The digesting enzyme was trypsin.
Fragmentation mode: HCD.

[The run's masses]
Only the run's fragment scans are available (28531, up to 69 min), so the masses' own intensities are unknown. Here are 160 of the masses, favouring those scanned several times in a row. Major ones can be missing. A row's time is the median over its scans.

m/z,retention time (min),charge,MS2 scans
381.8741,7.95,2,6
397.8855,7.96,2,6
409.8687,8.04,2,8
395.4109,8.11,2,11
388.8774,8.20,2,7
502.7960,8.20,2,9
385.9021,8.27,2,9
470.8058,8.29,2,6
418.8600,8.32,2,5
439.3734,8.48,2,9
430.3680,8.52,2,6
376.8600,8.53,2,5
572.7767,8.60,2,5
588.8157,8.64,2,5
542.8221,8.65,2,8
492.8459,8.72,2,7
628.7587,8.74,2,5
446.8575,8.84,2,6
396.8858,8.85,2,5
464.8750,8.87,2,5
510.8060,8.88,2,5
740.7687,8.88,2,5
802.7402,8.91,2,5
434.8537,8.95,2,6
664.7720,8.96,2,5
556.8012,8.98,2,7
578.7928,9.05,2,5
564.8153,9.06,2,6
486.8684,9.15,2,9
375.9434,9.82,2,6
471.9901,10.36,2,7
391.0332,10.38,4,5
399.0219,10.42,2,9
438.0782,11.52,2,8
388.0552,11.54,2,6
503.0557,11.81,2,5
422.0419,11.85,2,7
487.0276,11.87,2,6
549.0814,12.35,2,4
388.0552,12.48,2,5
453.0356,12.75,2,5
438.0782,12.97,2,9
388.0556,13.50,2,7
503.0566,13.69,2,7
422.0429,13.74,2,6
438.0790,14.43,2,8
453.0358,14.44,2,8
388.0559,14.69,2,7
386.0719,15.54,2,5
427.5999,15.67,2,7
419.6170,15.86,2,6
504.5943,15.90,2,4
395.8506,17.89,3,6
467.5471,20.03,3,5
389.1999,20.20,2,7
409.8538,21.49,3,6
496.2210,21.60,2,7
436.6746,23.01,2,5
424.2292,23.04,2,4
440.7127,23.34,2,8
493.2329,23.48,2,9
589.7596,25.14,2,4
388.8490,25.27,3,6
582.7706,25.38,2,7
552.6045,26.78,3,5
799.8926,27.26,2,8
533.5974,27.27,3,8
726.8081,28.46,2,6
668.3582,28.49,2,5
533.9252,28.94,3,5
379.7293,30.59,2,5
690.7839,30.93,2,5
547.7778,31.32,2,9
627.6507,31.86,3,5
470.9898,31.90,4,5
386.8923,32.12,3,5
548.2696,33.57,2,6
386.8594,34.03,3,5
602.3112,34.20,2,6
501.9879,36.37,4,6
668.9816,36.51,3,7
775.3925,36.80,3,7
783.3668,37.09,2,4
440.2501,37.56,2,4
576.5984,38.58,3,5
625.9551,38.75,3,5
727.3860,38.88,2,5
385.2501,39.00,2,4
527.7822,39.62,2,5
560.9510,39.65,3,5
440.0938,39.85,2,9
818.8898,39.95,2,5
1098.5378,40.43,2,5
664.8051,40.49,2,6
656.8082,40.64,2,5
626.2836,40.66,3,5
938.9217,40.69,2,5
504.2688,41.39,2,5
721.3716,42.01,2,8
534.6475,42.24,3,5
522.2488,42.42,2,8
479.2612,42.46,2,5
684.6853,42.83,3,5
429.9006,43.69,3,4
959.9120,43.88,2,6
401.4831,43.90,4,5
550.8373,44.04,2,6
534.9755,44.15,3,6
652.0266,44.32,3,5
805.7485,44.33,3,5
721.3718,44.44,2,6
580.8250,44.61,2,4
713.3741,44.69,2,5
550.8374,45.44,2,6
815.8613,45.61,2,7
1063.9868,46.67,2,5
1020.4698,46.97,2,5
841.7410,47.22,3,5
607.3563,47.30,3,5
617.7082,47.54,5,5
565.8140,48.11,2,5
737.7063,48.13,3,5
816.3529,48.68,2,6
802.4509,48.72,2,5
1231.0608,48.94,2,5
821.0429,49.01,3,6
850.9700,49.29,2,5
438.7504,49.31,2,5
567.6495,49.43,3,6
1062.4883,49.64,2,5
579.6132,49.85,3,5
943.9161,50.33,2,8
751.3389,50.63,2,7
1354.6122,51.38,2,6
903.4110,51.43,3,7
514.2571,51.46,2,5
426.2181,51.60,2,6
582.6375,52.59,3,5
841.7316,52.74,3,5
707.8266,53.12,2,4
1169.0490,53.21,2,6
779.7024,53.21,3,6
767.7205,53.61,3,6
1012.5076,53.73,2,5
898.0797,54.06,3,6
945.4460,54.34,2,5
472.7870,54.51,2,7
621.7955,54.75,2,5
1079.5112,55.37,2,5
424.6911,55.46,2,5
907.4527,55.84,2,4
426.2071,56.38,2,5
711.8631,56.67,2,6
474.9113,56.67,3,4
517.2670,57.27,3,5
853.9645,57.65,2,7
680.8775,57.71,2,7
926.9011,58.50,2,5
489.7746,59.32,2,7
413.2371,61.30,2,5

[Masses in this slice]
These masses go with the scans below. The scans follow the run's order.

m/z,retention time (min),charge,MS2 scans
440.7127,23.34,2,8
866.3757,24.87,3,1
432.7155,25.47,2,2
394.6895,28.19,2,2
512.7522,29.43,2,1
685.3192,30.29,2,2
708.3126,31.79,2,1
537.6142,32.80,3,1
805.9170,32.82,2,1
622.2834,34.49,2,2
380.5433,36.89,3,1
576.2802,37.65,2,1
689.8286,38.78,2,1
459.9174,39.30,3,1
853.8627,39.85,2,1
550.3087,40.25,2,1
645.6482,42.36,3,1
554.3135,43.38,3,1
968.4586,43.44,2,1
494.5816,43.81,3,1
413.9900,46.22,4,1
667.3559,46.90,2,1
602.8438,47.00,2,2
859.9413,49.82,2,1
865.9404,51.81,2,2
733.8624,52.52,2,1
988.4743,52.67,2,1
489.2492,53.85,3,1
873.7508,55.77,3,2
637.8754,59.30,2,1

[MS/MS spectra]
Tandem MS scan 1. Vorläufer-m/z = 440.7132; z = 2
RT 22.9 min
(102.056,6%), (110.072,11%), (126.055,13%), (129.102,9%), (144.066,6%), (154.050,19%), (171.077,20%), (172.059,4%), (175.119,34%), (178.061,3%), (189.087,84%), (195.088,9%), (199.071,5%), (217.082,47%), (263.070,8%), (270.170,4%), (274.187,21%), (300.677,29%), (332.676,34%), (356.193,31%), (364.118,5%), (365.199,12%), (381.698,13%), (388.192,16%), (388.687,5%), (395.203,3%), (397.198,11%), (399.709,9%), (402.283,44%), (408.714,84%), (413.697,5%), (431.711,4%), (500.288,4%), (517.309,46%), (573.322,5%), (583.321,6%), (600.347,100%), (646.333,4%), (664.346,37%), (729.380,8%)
Peptide: SEM[Oxidation]DKVR (very strong)
Fragment ions:
175.119: y1
274.187: y2
402.283: y3
517.309: y4
664.346: y5
332.676: y5²⁺
397.198: y6²⁺
217.082: b2
364.118: b3
500.288: y4-NH3
600.347: y5-CH4SO
646.333: y5-H2O
300.677: y5-CH4SO²⁺
365.199: y6-CH4SO²⁺
388.192: y6-H2O²⁺
388.687: y6-NH3²⁺
199.071: b2-H2O
189.087: a2
408.714: precursor-CH4SO²⁺
431.711: precursor-H2O²⁺
263.070: internal M[Oxidation]D
102.056: immonium E

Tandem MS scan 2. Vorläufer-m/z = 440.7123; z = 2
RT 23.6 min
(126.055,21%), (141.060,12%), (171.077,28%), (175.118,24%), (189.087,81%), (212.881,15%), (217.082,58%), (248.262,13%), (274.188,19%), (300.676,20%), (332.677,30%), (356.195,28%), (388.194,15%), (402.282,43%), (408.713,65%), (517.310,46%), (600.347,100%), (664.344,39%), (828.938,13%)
The same precursor as scan 1. Recurring here: scan 1's b2, y1, y2, y3, y4, y5 and y5²⁺.
Peptide: SEM[Oxidation]DKVR (very strong)
Fragment ions:
175.118: y1
274.188: y2
402.282: y3
517.310: y4
664.344: y5
332.677: y5²⁺
217.082: b2
600.347: y5-CH4SO
300.676: y5-CH4SO²⁺
388.194: y6-H2O²⁺
189.087: a2
408.713: precursor-CH4SO²⁺

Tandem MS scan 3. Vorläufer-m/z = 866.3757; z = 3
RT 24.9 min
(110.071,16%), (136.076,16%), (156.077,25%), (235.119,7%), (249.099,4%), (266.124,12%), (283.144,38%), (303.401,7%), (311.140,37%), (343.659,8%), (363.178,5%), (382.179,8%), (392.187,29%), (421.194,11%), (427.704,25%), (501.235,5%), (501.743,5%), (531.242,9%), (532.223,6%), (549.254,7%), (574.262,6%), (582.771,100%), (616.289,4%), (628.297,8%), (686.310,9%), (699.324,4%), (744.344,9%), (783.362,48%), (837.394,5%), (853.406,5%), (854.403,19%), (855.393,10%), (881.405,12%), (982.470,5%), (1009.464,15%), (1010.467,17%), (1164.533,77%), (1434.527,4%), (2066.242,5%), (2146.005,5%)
Peptide: no confident match

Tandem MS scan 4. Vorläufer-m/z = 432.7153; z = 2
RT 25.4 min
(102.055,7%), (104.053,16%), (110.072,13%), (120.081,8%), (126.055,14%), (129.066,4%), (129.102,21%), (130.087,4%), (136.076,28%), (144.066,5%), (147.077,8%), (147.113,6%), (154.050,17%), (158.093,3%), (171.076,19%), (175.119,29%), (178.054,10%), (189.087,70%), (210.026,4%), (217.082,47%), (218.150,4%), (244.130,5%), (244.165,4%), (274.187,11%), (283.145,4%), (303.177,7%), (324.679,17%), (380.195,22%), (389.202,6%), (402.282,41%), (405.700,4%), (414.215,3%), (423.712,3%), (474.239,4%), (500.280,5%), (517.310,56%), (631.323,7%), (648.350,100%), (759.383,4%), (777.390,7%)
Against scan 2, the neutral mass is about 15.99 Da lighter. Recurring here: scan 2's b2, y1, y2, y3 and y4. Moved by the same mass, divided by the ion's charge: that scan's y5 to 648.350, y5²⁺ to 324.679.
Peptide: SEMDKVR (very strong)
Fragment ions:
175.119: y1
274.187: y2
402.282: y3
517.310: y4
648.350: y5
324.679: y5²⁺
777.390: y6
389.202: y6²⁺
217.082: b2
158.093: y1-NH3
500.280: y4-NH3
631.323: y5-NH3
759.383: y6-H2O
380.195: y6-H2O²⁺
189.087: a2
423.712: precursor-H2O²⁺
244.130: internal DK
474.239: internal MDKV
102.055: immonium E
104.053: immonium M

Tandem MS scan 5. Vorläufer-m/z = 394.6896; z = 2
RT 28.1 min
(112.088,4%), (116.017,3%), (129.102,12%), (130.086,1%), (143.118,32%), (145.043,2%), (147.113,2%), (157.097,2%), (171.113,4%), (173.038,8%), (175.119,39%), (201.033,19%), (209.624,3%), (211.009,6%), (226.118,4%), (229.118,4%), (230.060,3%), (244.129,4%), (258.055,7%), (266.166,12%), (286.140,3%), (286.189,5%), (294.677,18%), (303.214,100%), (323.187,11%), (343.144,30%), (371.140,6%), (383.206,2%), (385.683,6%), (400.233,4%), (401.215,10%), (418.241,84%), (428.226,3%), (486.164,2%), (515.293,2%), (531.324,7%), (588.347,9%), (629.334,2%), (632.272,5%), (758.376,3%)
Peptide: none found

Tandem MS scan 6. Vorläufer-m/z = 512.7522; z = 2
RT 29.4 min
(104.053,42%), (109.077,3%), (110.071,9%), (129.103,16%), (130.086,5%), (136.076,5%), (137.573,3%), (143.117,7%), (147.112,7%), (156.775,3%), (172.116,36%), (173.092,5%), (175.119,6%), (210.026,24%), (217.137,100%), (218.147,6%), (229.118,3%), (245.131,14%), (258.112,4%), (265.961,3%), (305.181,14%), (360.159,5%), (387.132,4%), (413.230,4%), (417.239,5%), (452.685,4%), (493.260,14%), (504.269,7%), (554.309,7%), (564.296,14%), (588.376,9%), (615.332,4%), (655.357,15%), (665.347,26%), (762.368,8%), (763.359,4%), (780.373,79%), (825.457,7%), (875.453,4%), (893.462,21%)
Peptide: MLDTASTSAK (very strong)
Fragment ions:
147.112: y1
218.147: y2
305.181: y3
493.260: y5
564.296: y6
665.347: y7
780.373: y8
893.462: y9
245.131: b2
360.159: b3
129.103: y1-H2O
130.086: y1-NH3
762.368: y8-H2O
875.453: y9-H2O
217.137: a2
173.092: internal TA
229.118: internal LD
104.053: immonium M

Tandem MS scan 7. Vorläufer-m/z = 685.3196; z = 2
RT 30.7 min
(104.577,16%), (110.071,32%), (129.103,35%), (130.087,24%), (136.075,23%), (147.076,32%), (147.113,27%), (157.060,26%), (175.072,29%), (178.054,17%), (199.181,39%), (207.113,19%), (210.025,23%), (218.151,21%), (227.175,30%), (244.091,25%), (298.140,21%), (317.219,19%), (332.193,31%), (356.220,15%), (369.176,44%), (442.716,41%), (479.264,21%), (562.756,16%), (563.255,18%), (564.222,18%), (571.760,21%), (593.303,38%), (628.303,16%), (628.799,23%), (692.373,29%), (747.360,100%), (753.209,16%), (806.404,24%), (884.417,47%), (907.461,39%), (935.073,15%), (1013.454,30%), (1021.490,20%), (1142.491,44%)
Peptide: SSSSNTNVNFNAK (very strong)
Fragment ions:
147.113: y1
218.151: y2
332.193: y3
479.264: y4
593.303: y5
692.373: y6
806.404: y7
907.461: y8
1021.490: y9
175.072: b2
564.222: b6
129.103: y1-H2O
130.087: y1-NH3
157.060: b2-H2O
244.091: b3-H2O
147.076: a2

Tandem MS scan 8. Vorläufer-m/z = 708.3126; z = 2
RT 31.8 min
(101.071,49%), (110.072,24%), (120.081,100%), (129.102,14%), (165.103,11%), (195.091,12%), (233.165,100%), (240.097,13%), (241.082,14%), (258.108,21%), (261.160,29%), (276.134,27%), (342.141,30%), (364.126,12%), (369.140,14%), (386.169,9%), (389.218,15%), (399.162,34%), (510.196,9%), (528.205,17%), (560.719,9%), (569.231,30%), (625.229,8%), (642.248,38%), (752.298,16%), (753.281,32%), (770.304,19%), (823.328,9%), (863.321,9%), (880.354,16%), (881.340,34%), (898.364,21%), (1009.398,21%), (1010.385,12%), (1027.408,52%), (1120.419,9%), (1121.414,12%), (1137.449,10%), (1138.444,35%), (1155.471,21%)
Peptide: LFQEQQNEGHGE (very strong)
Fragment ions:
342.141: y3
399.162: y4
528.205: y5
642.248: y6
770.304: y7
898.364: y8
1027.408: y9
1155.471: y10
261.160: b2
389.218: b3
510.196: y5-H2O
752.298: y7-H2O
753.281: y7-NH3
880.354: y8-H2O
881.340: y8-NH3
1009.398: y9-H2O
1010.385: y9-NH3
1137.449: y10-H2O
1138.444: y10-NH3
569.231: y10-H2O²⁺
233.165: a2
240.097: internal QE-H2O
258.108: internal QE
276.134: internal FQ
386.169: internal QEQ
101.071: immonium Q
110.072: immonium H
120.081: immonium F

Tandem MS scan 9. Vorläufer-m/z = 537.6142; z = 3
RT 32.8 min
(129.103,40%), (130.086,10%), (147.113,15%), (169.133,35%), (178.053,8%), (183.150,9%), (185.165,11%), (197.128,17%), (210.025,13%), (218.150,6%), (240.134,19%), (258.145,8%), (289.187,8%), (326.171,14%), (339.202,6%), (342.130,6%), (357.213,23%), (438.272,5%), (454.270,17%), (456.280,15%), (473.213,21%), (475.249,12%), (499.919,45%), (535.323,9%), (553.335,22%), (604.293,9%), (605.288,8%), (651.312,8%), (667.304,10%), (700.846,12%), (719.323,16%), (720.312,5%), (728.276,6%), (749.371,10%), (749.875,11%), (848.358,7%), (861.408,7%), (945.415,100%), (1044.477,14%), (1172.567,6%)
Peptide: IPVEKVPEDEGEAAK (very strong)
Fragment ions:
147.113: y1
218.150: y2
289.187: y3
475.249: y5
604.293: y6
719.323: y7
848.358: y8
945.415: y9
473.213: y9²⁺
1044.477: y10
1172.567: y11
651.312: y12²⁺
700.846: y13²⁺
749.371: y14²⁺
499.919: y14³⁺
129.103: y1-H2O
130.086: y1-NH3
183.150: a2
169.133: internal PV-CO
197.128: internal PV
240.134: internal EK-H2O
258.145: internal EK
326.171: internal PVE
339.202: internal VEK-H2O
342.130: internal PED
357.213: internal VEK
456.280: internal VEKV
553.335: internal PVEKV
749.875: y14²⁺ isotope

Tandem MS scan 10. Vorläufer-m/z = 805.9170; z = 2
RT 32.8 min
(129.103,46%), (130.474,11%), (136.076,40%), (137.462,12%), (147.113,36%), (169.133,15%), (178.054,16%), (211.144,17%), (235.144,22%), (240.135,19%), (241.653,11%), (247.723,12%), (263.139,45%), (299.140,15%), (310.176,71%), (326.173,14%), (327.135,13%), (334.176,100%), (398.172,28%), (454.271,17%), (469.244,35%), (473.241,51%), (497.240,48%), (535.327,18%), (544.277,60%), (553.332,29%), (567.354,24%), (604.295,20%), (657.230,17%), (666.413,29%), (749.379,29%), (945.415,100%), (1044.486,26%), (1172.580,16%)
Same neutral mass as scan 9, in a different charge state and at about the same time. Shared peaks include that scan's y1, y6, y9, y10, y11 and y14²⁺.
Peptide: IPVEKVPEDEGEAAK (very strong)
Fragment ions:
147.113: y1
604.295: y6
945.415: y9
1044.486: y10
1172.580: y11
749.379: y14²⁺
211.144: b2
567.354: b5
666.413: b6
129.103: y1-H2O
326.173: internal PVE
553.332: internal PVEKV

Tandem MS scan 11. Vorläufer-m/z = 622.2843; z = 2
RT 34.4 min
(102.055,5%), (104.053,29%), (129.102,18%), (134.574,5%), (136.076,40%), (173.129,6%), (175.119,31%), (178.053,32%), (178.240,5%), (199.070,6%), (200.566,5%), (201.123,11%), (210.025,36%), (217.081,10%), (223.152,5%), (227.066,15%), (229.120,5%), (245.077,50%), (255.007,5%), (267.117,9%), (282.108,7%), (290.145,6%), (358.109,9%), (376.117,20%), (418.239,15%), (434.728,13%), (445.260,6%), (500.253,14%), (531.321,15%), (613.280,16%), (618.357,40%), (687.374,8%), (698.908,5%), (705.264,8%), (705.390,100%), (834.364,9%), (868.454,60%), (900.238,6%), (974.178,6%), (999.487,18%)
Peptide: EDMYSSLKDR (very strong)
Fragment ions:
175.119: y1
290.145: y2
418.239: y3
531.321: y4
618.357: y5
705.390: y6
868.454: y7
434.728: y7²⁺
999.487: y8
500.253: y8²⁺
245.077: b2
376.117: b3
687.374: y6-H2O
227.066: b2-H2O
358.109: b3-H2O
102.055: a1
217.081: a2
613.280: precursor-H2O²⁺
173.129: internal SL-CO
201.123: internal SL
104.053: immonium M
136.076: immonium Y

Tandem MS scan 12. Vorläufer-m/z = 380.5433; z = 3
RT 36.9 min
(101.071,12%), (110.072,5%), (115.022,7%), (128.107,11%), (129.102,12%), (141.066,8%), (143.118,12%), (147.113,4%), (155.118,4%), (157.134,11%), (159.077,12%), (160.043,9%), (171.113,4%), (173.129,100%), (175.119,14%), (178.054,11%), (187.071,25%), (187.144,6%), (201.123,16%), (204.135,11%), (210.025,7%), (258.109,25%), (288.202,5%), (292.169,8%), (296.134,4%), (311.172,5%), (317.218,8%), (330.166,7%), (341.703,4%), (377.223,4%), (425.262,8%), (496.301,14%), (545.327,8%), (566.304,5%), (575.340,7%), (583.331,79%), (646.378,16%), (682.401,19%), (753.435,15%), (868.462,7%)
Peptide: TVADAVSAHLR (very strong)
Fragment ions:
175.119: y1
288.202: y2
425.262: y3
496.301: y4
583.331: y5
292.169: y5²⁺
682.401: y6
341.703: y6²⁺
753.435: y7
377.223: y7²⁺
868.462: y8
201.123: b2
566.304: y5-NH3
173.129: a2
141.066: internal SA-H2O
143.118: internal VA-CO
159.077: internal SA
171.113: internal VA
187.071: internal AD
258.109: internal ADA
296.134: internal SAH
110.072: immonium H

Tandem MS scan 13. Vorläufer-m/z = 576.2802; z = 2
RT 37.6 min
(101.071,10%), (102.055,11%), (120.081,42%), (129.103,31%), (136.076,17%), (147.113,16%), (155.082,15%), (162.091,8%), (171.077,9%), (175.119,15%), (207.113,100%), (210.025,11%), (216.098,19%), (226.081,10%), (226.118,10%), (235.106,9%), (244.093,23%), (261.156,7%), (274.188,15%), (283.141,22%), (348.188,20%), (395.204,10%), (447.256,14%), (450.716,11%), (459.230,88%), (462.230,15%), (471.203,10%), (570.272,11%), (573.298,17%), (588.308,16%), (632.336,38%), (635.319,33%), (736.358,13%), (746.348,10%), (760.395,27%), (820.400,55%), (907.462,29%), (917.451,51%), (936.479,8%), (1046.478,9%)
Peptide: SFPGQGMVSNK (very strong)
Fragment ions:
147.113: y1
261.156: y2
348.188: y3
447.256: y4
635.319: y6
820.400: y8
917.451: y9
459.230: y9²⁺
235.106: b2
129.103: y1-H2O
746.348: y7-NH3
450.716: y9-NH3²⁺
207.113: a2
155.082: internal PG
283.141: internal PGQ
471.203: internal PGQGM
570.272: internal PGQGMV
101.071: immonium Q
120.081: immonium F

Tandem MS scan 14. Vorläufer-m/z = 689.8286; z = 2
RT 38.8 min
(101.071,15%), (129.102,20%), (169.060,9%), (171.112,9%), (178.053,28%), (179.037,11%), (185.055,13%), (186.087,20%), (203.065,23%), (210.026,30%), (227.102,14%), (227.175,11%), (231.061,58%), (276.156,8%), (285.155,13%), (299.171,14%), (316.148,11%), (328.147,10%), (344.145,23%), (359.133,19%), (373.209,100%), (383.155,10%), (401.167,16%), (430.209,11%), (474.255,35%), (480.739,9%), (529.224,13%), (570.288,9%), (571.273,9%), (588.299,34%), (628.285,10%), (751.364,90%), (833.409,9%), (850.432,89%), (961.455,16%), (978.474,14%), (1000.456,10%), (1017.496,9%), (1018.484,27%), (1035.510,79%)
Peptide: DDLGQVYNTPEK (very strong)
Fragment ions:
276.156: y2
373.209: y3
474.255: y4
588.299: y5
751.364: y6
850.432: y7
1035.510: y9
231.061: b2
344.145: b3
401.167: b4
529.224: b5
129.102: y1-H2O
570.288: y5-H2O
571.273: y5-NH3
833.409: y7-NH3
961.455: y8-NH3
480.739: y8-H2O²⁺
1017.496: y9-H2O
1018.484: y9-NH3
383.155: b4-H2O
203.065: a2
316.148: a3
171.112: internal LG
186.087: internal GQ
227.102: internal PE
285.155: internal GQV
299.171: internal LGQ
101.071: immonium Q

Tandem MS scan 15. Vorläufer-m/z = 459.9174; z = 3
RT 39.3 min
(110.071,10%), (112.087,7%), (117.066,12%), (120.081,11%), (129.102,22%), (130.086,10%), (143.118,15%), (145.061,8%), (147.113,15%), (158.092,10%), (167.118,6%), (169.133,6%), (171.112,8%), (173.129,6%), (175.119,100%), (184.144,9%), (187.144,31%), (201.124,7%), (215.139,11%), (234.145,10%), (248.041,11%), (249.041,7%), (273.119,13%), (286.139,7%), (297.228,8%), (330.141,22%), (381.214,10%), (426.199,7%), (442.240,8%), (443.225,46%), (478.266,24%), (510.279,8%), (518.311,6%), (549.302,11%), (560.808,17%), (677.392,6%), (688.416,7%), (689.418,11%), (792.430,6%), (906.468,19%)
Peptide: SGLTLNDKAPFSK (very strong)
Fragment ions:
147.113: y1
234.145: y2
381.214: y3
478.266: y4
549.302: y5
677.392: y6
792.430: y7
906.468: y8
510.279: y9²⁺
560.808: y10²⁺
145.061: b2
129.102: y1-H2O
130.086: y1-NH3
117.066: a2
120.081: immonium F

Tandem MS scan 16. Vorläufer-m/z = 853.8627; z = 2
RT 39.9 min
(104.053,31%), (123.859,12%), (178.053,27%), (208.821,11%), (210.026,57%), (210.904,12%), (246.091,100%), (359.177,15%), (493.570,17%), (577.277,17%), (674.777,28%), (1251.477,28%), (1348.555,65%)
Peptide: MNLPSC[Carbamidomethyl]DSSYQNYK (weak)
Fragment ions:
1251.477: y10
1348.555: y11
674.777: y11²⁺
246.091: b2
359.177: b3
104.053: immonium M

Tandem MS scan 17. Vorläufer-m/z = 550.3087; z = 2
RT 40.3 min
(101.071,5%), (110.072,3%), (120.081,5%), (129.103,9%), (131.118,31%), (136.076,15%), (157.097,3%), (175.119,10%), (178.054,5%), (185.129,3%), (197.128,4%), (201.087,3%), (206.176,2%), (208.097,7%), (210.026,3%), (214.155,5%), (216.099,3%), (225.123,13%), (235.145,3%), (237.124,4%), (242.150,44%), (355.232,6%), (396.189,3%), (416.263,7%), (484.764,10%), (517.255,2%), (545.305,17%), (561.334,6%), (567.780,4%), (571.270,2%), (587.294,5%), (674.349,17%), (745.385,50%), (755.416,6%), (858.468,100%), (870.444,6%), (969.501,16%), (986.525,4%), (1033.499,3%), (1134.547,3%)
Peptide: LQLAEEQLR (very strong)
Fragment ions:
175.119: y1
416.263: y3
545.305: y4
674.349: y5
745.385: y6
858.468: y7
986.525: y8
242.150: b2
355.232: b3
969.501: y8-NH3
484.764: y8-H2O²⁺
225.123: b2-NH3
214.155: a2
185.129: internal LA
201.087: internal AE
101.071: immonium Q
Probable second peptide in the scan: YSQGNVSAVGVTYDGHTALTR, charge 4, m/z 549.77; its peaks: y5 561.334, y7 755.416, y8 870.444, y10 1134.547

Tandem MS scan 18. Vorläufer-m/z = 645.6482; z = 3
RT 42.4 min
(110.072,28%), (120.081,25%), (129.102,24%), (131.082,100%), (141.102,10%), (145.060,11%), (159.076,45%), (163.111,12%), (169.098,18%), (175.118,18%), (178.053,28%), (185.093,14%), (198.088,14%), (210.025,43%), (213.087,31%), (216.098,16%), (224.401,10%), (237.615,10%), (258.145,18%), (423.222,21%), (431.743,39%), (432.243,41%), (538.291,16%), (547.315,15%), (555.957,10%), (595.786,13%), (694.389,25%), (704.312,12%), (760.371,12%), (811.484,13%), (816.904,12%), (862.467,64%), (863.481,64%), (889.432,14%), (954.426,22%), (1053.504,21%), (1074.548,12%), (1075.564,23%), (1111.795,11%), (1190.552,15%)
Peptide: SAGSLISEHVNGC[Carbamidomethyl]TVFEK (strong)
Fragment ions:
423.222: y3
954.426: y8
1053.504: y9
1190.552: y10
595.786: y10²⁺
760.371: y13²⁺
816.904: y14²⁺
159.076: b2
216.098: b3
129.102: y1-H2O
258.145: y2-H2O
198.088: b3-H2O
131.082: a2
110.072: immonium H
120.081: immonium F

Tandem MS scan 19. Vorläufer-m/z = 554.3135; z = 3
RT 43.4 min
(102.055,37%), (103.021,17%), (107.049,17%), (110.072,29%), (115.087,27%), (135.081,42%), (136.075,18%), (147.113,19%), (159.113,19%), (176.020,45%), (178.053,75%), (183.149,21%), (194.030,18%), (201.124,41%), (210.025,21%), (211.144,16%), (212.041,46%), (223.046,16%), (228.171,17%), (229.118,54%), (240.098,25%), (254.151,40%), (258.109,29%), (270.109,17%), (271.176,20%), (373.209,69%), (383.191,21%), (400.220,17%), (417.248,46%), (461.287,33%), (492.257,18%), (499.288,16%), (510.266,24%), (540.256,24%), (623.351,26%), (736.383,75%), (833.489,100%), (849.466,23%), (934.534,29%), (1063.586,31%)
Peptide: LR[Deamidated]EVVETPLLHPEK (strong)
Fragment ions:
147.113: y1
373.209: y3
510.266: y4
623.351: y5
833.489: y7
417.248: y7²⁺
934.534: y8
1063.586: y9
271.176: b2
400.220: b3
499.288: b4
492.257: y4-H2O
254.151: b2-NH3
383.191: b3-NH3
461.287: internal PLLH
102.055: immonium E
110.072: immonium H

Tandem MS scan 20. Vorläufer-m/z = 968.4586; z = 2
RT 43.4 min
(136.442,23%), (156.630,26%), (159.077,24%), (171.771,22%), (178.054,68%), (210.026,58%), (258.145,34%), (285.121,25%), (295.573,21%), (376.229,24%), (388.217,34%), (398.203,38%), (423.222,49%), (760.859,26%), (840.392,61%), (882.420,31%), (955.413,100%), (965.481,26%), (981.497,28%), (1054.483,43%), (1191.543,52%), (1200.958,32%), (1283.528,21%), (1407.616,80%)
Compared with scan 18, the neutral mass is about 0.98 Da heavier. The peaks in common include scan 18's b2 and y3. Moved by the same mass, divided by the ion's charge: that scan's y8 to 955.413, y9 to 1054.483, y10 to 1191.543, y13²⁺ to 760.859.
Peptide: SAGSLISEHVN[Deamidated]GC[Carbamidomethyl]TVFEK (strong)
Fragment ions:
423.222: y3
840.392: y7
955.413: y8
1054.483: y9
1191.543: y10
1407.616: y12
760.859: y13²⁺
159.077: b2
882.420: b9
981.497: b10
258.145: y2-H2O
285.121: b4-H2O
398.203: b5-H2O

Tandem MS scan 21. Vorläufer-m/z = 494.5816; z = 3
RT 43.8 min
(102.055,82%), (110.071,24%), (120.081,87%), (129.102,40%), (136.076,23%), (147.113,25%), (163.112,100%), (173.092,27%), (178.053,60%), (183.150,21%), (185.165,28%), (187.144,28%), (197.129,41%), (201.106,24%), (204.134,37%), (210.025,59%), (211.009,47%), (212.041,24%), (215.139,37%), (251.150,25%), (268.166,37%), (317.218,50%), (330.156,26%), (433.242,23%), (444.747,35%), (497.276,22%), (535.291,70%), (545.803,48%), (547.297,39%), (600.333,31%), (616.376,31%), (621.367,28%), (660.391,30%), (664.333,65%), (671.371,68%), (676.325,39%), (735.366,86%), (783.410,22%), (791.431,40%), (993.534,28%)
Peptide: ITAFNEAAEAM[Oxidation]LGK (very strong)
Fragment ions:
147.113: y1
204.134: y2
317.218: y3
535.291: y5
664.333: y6
735.366: y7
215.139: b2
433.242: b4
676.325: b6
129.102: y1-H2O
600.333: y6-CH4SO
671.371: y7-CH4SO
197.129: b2-H2O
268.166: b3-H2O
187.144: a2
173.092: internal TA
102.055: immonium E
120.081: immonium F

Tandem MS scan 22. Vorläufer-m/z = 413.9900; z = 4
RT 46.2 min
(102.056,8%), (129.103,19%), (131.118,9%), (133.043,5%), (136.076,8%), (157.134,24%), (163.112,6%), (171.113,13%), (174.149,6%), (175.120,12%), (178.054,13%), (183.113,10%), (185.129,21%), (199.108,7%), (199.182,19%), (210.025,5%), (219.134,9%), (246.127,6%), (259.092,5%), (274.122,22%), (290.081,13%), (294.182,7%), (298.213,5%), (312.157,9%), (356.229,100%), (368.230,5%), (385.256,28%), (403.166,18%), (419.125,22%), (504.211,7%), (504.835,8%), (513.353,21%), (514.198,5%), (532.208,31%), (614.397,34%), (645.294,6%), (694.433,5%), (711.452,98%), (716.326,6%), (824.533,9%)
Peptide: IC[Carbamidomethyl]EEIAIIPTKPLR (very strong)
Fragment ions:
175.120: y1
385.256: y3
513.353: y4
614.397: y5
711.452: y6
356.229: y6²⁺
824.533: y7
504.835: y9²⁺
274.122: b2
403.166: b3
532.208: b4
645.294: b5
716.326: b6
368.230: y3-NH3
694.433: y6-NH3
514.198: b4-H2O
246.127: a2
504.211: a4
157.134: internal IA-CO
171.113: internal PT-CO
185.129: internal IA
199.108: internal PT
259.092: internal EE
290.081: internal C[Carbamidomethyl]E
298.213: internal IAI
419.125: internal C[Carbamidomethyl]EE
102.056: immonium E
133.043: immonium C(cam)

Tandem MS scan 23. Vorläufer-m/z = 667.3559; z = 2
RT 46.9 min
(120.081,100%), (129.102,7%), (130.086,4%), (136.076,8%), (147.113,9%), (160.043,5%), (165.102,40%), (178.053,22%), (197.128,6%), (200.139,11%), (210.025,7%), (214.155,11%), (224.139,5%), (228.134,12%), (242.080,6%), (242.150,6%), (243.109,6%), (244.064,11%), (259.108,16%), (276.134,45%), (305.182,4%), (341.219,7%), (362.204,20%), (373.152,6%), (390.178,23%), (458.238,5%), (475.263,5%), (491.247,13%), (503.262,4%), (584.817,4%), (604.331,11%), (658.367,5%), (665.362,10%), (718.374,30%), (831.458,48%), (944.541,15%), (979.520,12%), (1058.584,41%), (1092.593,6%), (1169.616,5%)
Peptide: FQNIINLEGSAK (very strong)
Fragment ions:
147.113: y1
305.182: y3
362.204: y4
491.247: y5
604.331: y6
718.374: y7
831.458: y8
944.541: y9
1058.584: y10
276.134: b2
390.178: b3
503.262: b4
129.102: y1-H2O
130.086: y1-NH3
200.139: y2-H2O
584.817: y11-H2O²⁺
259.108: b2-NH3
373.152: b3-NH3
475.263: a4
228.134: internal NI
243.109: internal QN
341.219: internal NII
120.081: immonium F

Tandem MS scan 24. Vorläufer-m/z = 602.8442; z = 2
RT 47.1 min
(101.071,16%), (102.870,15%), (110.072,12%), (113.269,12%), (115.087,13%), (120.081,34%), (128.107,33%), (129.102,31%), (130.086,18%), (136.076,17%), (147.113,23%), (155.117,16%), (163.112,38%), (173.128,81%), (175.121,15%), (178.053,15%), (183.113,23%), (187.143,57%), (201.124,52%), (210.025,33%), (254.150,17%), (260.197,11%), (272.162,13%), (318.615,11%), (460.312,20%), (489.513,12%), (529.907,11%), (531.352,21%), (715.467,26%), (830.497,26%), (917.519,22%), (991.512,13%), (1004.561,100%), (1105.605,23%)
Peptide: VTSSDLAASIIK (very strong)
Fragment ions:
147.113: y1
260.197: y2
460.312: y4
531.352: y5
715.467: y7
830.497: y8
917.519: y9
1004.561: y10
1105.605: y11
201.124: b2
129.102: y1-H2O
130.086: y1-NH3
183.113: b2-H2O
173.128: a2
254.150: internal ASI-H2O
272.162: internal ASI

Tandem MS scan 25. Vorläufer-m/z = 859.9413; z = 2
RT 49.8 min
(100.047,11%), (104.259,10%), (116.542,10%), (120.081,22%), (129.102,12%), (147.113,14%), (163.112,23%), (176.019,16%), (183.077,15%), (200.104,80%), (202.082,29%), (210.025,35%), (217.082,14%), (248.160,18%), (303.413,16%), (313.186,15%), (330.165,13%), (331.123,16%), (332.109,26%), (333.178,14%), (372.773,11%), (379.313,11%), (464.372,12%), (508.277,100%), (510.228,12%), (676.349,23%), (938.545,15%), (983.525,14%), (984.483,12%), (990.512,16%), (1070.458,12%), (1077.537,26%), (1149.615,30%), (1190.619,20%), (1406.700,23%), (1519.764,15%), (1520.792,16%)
Peptide: AQLSELSNTVTELGEK (very strong)
Fragment ions:
147.113: y1
333.178: y3
676.349: y6
990.512: y9
1077.537: y10
1190.619: y11
1406.700: y13
1519.764: y14
200.104: b2
313.186: b3
129.102: y1-H2O
183.077: b2-NH3
330.165: internal LSE

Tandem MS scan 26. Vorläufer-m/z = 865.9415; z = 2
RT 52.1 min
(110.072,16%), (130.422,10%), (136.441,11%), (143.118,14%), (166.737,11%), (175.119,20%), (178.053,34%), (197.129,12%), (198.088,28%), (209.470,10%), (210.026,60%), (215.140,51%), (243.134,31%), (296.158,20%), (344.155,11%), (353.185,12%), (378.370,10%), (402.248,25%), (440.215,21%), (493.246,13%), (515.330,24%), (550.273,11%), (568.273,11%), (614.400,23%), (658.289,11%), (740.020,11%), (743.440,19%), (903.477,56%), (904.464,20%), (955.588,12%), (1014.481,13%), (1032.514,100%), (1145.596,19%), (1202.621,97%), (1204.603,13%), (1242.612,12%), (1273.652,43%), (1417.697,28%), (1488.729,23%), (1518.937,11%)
Peptide: ELAGSAGIEC[Carbamidomethyl]EVINLR (very strong)
Fragment ions:
175.119: y1
402.248: y3
515.330: y4
614.400: y5
743.440: y6
903.477: y7
1032.514: y8
1145.596: y9
1202.621: y10
1273.652: y11
1417.697: y13
1488.729: y14
243.134: b2
296.158: b3-H2O
353.185: b4-H2O
440.215: b5-H2O
568.273: b7-H2O
215.140: a2

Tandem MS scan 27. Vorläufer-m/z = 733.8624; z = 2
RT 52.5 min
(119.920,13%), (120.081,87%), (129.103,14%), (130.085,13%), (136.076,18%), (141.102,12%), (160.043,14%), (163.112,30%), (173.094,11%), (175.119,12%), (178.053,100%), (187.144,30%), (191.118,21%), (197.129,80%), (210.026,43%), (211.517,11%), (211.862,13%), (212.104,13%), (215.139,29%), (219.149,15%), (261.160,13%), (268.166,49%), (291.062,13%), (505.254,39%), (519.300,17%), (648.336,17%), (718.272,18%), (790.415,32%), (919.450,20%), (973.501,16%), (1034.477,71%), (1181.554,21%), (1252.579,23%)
Peptide: ITAFN[Deamidated]EAAEAMLGK (very strong)
Fragment ions:
519.300: y5
648.336: y6
790.415: y8
919.450: y9
1034.477: y10
1181.554: y11
1252.579: y12
215.139: b2
129.103: y1-H2O
130.085: y1-NH3
197.129: b2-H2O
268.166: b3-H2O
187.144: a2
173.094: internal TA
120.081: immonium F

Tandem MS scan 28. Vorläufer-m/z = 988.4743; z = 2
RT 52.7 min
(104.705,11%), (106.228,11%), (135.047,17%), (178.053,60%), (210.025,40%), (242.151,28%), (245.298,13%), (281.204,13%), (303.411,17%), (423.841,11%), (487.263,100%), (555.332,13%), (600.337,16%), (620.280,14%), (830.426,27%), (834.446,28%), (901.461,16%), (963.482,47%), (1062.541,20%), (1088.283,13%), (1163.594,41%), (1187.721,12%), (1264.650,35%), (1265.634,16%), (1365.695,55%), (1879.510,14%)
Peptide: FAGGDYTTTVEAYIPASGR (strong)
Fragment ions:
487.263: y5
600.337: y6
834.446: y8
963.482: y9
1062.541: y10
1163.594: y11
1264.650: y12
1365.695: y13

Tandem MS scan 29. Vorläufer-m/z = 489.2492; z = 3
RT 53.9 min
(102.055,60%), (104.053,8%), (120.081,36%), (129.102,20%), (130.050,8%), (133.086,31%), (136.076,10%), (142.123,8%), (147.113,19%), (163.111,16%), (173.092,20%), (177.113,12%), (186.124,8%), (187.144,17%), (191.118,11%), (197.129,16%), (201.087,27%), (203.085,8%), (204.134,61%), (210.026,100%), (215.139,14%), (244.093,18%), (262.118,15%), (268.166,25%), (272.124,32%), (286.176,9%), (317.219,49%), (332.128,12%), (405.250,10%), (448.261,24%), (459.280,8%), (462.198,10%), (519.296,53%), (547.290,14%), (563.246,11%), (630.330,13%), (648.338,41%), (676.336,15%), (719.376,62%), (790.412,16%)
Against scan 27, the neutral mass is about 0.98 Da lighter. The peaks in common include that scan's b2, y5, y6 and y8.
Peptide: ITAFNEAAEAMLGK (very strong)
Fragment ions:
147.113: y1
204.134: y2
317.219: y3
448.261: y4
519.296: y5
648.338: y6
719.376: y7
790.412: y8
215.139: b2
286.176: b3
547.290: b5
676.336: b6
129.102: y1-H2O
186.124: y2-H2O
630.330: y6-H2O
197.129: b2-H2O
268.166: b3-H2O
187.144: a2
173.092: internal TA
201.087: internal EA
203.085: internal AM
244.093: internal NE
262.118: internal FN
272.124: internal EAA
332.128: internal EAM
462.198: internal AFNE
102.055: immonium E
104.053: immonium M
120.081: immonium F

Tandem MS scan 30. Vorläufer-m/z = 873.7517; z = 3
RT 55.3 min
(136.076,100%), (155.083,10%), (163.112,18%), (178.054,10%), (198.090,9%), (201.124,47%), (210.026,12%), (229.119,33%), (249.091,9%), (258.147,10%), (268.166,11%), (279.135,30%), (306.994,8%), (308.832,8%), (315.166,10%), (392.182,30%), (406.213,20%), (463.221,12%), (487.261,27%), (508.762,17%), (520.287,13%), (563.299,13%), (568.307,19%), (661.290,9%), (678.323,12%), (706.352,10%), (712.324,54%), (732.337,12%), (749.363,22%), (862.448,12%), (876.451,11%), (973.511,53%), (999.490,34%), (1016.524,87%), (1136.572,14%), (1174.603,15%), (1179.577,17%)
Peptide: DLYANTVLSGGTTM[Oxidation]YPGIADR[Deamidated]MQK (weak)
Fragment ions:
406.213: y3
563.299: y4
678.323: y5
749.363: y6
862.448: y7
1016.524: y9
508.762: y9²⁺
1179.577: y10
229.119: b2
392.182: b3
463.221: b4
258.147: y2-NH3
732.337: y6-NH3
999.490: y9-NH3
661.290: b6-NH3
201.124: a2
155.083: internal PG
249.091: internal TM[Oxidation]
268.166: internal PGI
315.166: internal NTV
136.076: immonium Y

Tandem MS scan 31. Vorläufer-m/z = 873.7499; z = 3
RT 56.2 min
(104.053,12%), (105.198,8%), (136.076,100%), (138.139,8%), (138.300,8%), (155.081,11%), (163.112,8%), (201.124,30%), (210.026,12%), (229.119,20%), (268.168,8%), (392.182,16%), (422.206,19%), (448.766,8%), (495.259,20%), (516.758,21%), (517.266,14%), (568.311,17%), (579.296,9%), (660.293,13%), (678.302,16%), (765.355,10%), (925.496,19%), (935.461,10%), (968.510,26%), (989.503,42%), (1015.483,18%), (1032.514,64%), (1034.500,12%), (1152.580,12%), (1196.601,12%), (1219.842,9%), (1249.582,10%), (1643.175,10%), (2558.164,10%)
Peptide: DLYANTVLSGGTTMYPGIADR[Deamidated]M[Oxidation]QK (weak)
Fragment ions:
422.206: y3
579.296: y4
765.355: y6
935.461: y8
1032.514: y9
516.758: y9²⁺
229.119: b2
392.182: b3
678.302: b6
1034.500: b10
968.510: y9-CH4SO
1015.483: y9-NH3
660.293: b6-H2O
201.124: a2
155.081: internal PG
104.053: immonium M
136.076: immonium Y

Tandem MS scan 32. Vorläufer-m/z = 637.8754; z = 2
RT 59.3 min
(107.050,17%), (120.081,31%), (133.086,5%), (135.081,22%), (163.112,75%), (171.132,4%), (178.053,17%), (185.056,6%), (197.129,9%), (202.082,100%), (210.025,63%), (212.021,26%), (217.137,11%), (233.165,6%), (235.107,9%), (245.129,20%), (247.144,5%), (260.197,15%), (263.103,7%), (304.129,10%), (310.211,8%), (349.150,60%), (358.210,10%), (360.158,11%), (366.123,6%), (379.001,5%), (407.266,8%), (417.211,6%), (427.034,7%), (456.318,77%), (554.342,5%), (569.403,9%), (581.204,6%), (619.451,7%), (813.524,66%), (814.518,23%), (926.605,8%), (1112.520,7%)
Peptide: SNFLPFIPVLK (strong)
Fragment ions:
260.197: y2
456.318: y4
569.403: y5
813.524: y7
407.266: y7²⁺
926.605: y8
202.082: b2
349.150: b3
185.056: b2-NH3
197.129: internal PV
245.129: internal PF
310.211: internal IPV
358.210: internal FLP
120.081: immonium F

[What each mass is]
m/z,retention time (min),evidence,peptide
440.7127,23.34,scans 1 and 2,SEM[Oxidation]DKVR
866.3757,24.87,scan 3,unassigned
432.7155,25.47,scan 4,SEMDKVR
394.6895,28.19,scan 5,unassigned
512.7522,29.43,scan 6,MLDTASTSAK
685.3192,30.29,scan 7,SSSSNTNVNFNAK
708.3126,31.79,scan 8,LFQEQQNEGHGE
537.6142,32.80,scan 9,IPVEKVPEDEGEAAK
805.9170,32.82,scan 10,IPVEKVPEDEGEAAK
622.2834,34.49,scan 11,EDMYSSLKDR
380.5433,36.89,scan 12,TVADAVSAHLR
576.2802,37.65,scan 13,SFPGQGMVSNK
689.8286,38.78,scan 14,DDLGQVYNTPEK
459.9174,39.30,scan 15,SGLTLNDKAPFSK
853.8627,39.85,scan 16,MNLPSC[Carbamidomethyl]DSSYQNYK (uncertain)
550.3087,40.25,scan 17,LQLAEEQLR
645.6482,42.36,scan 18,SAGSLISEHVNGC[Carbamidomethyl]TVFEK
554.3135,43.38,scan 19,LR[Deamidated]EVVETPLLHPEK
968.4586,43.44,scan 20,SAGSLISEHVN[Deamidated]GC[Carbamidomethyl]TVFEK
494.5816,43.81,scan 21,ITAFNEAAEAM[Oxidation]LGK
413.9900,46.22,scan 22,IC[Carbamidomethyl]EEIAIIPTKPLR
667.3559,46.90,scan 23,FQNIINLEGSAK
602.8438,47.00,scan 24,VTSSDLAASIIK
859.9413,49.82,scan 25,AQLSELSNTVTELGEK
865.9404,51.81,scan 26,ELAGSAGIEC[Carbamidomethyl]EVINLR
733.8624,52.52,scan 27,ITAFN[Deamidated]EAAEAMLGK
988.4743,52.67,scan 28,FAGGDYTTTVEAYIPASGR
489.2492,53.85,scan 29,ITAFNEAAEAMLGK
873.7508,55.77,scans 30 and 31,DLYANTVLSGGTTM[Oxidation]YPGIADR[Deamidated]MQK (only a guess)
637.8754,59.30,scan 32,SNFLPFIPVLK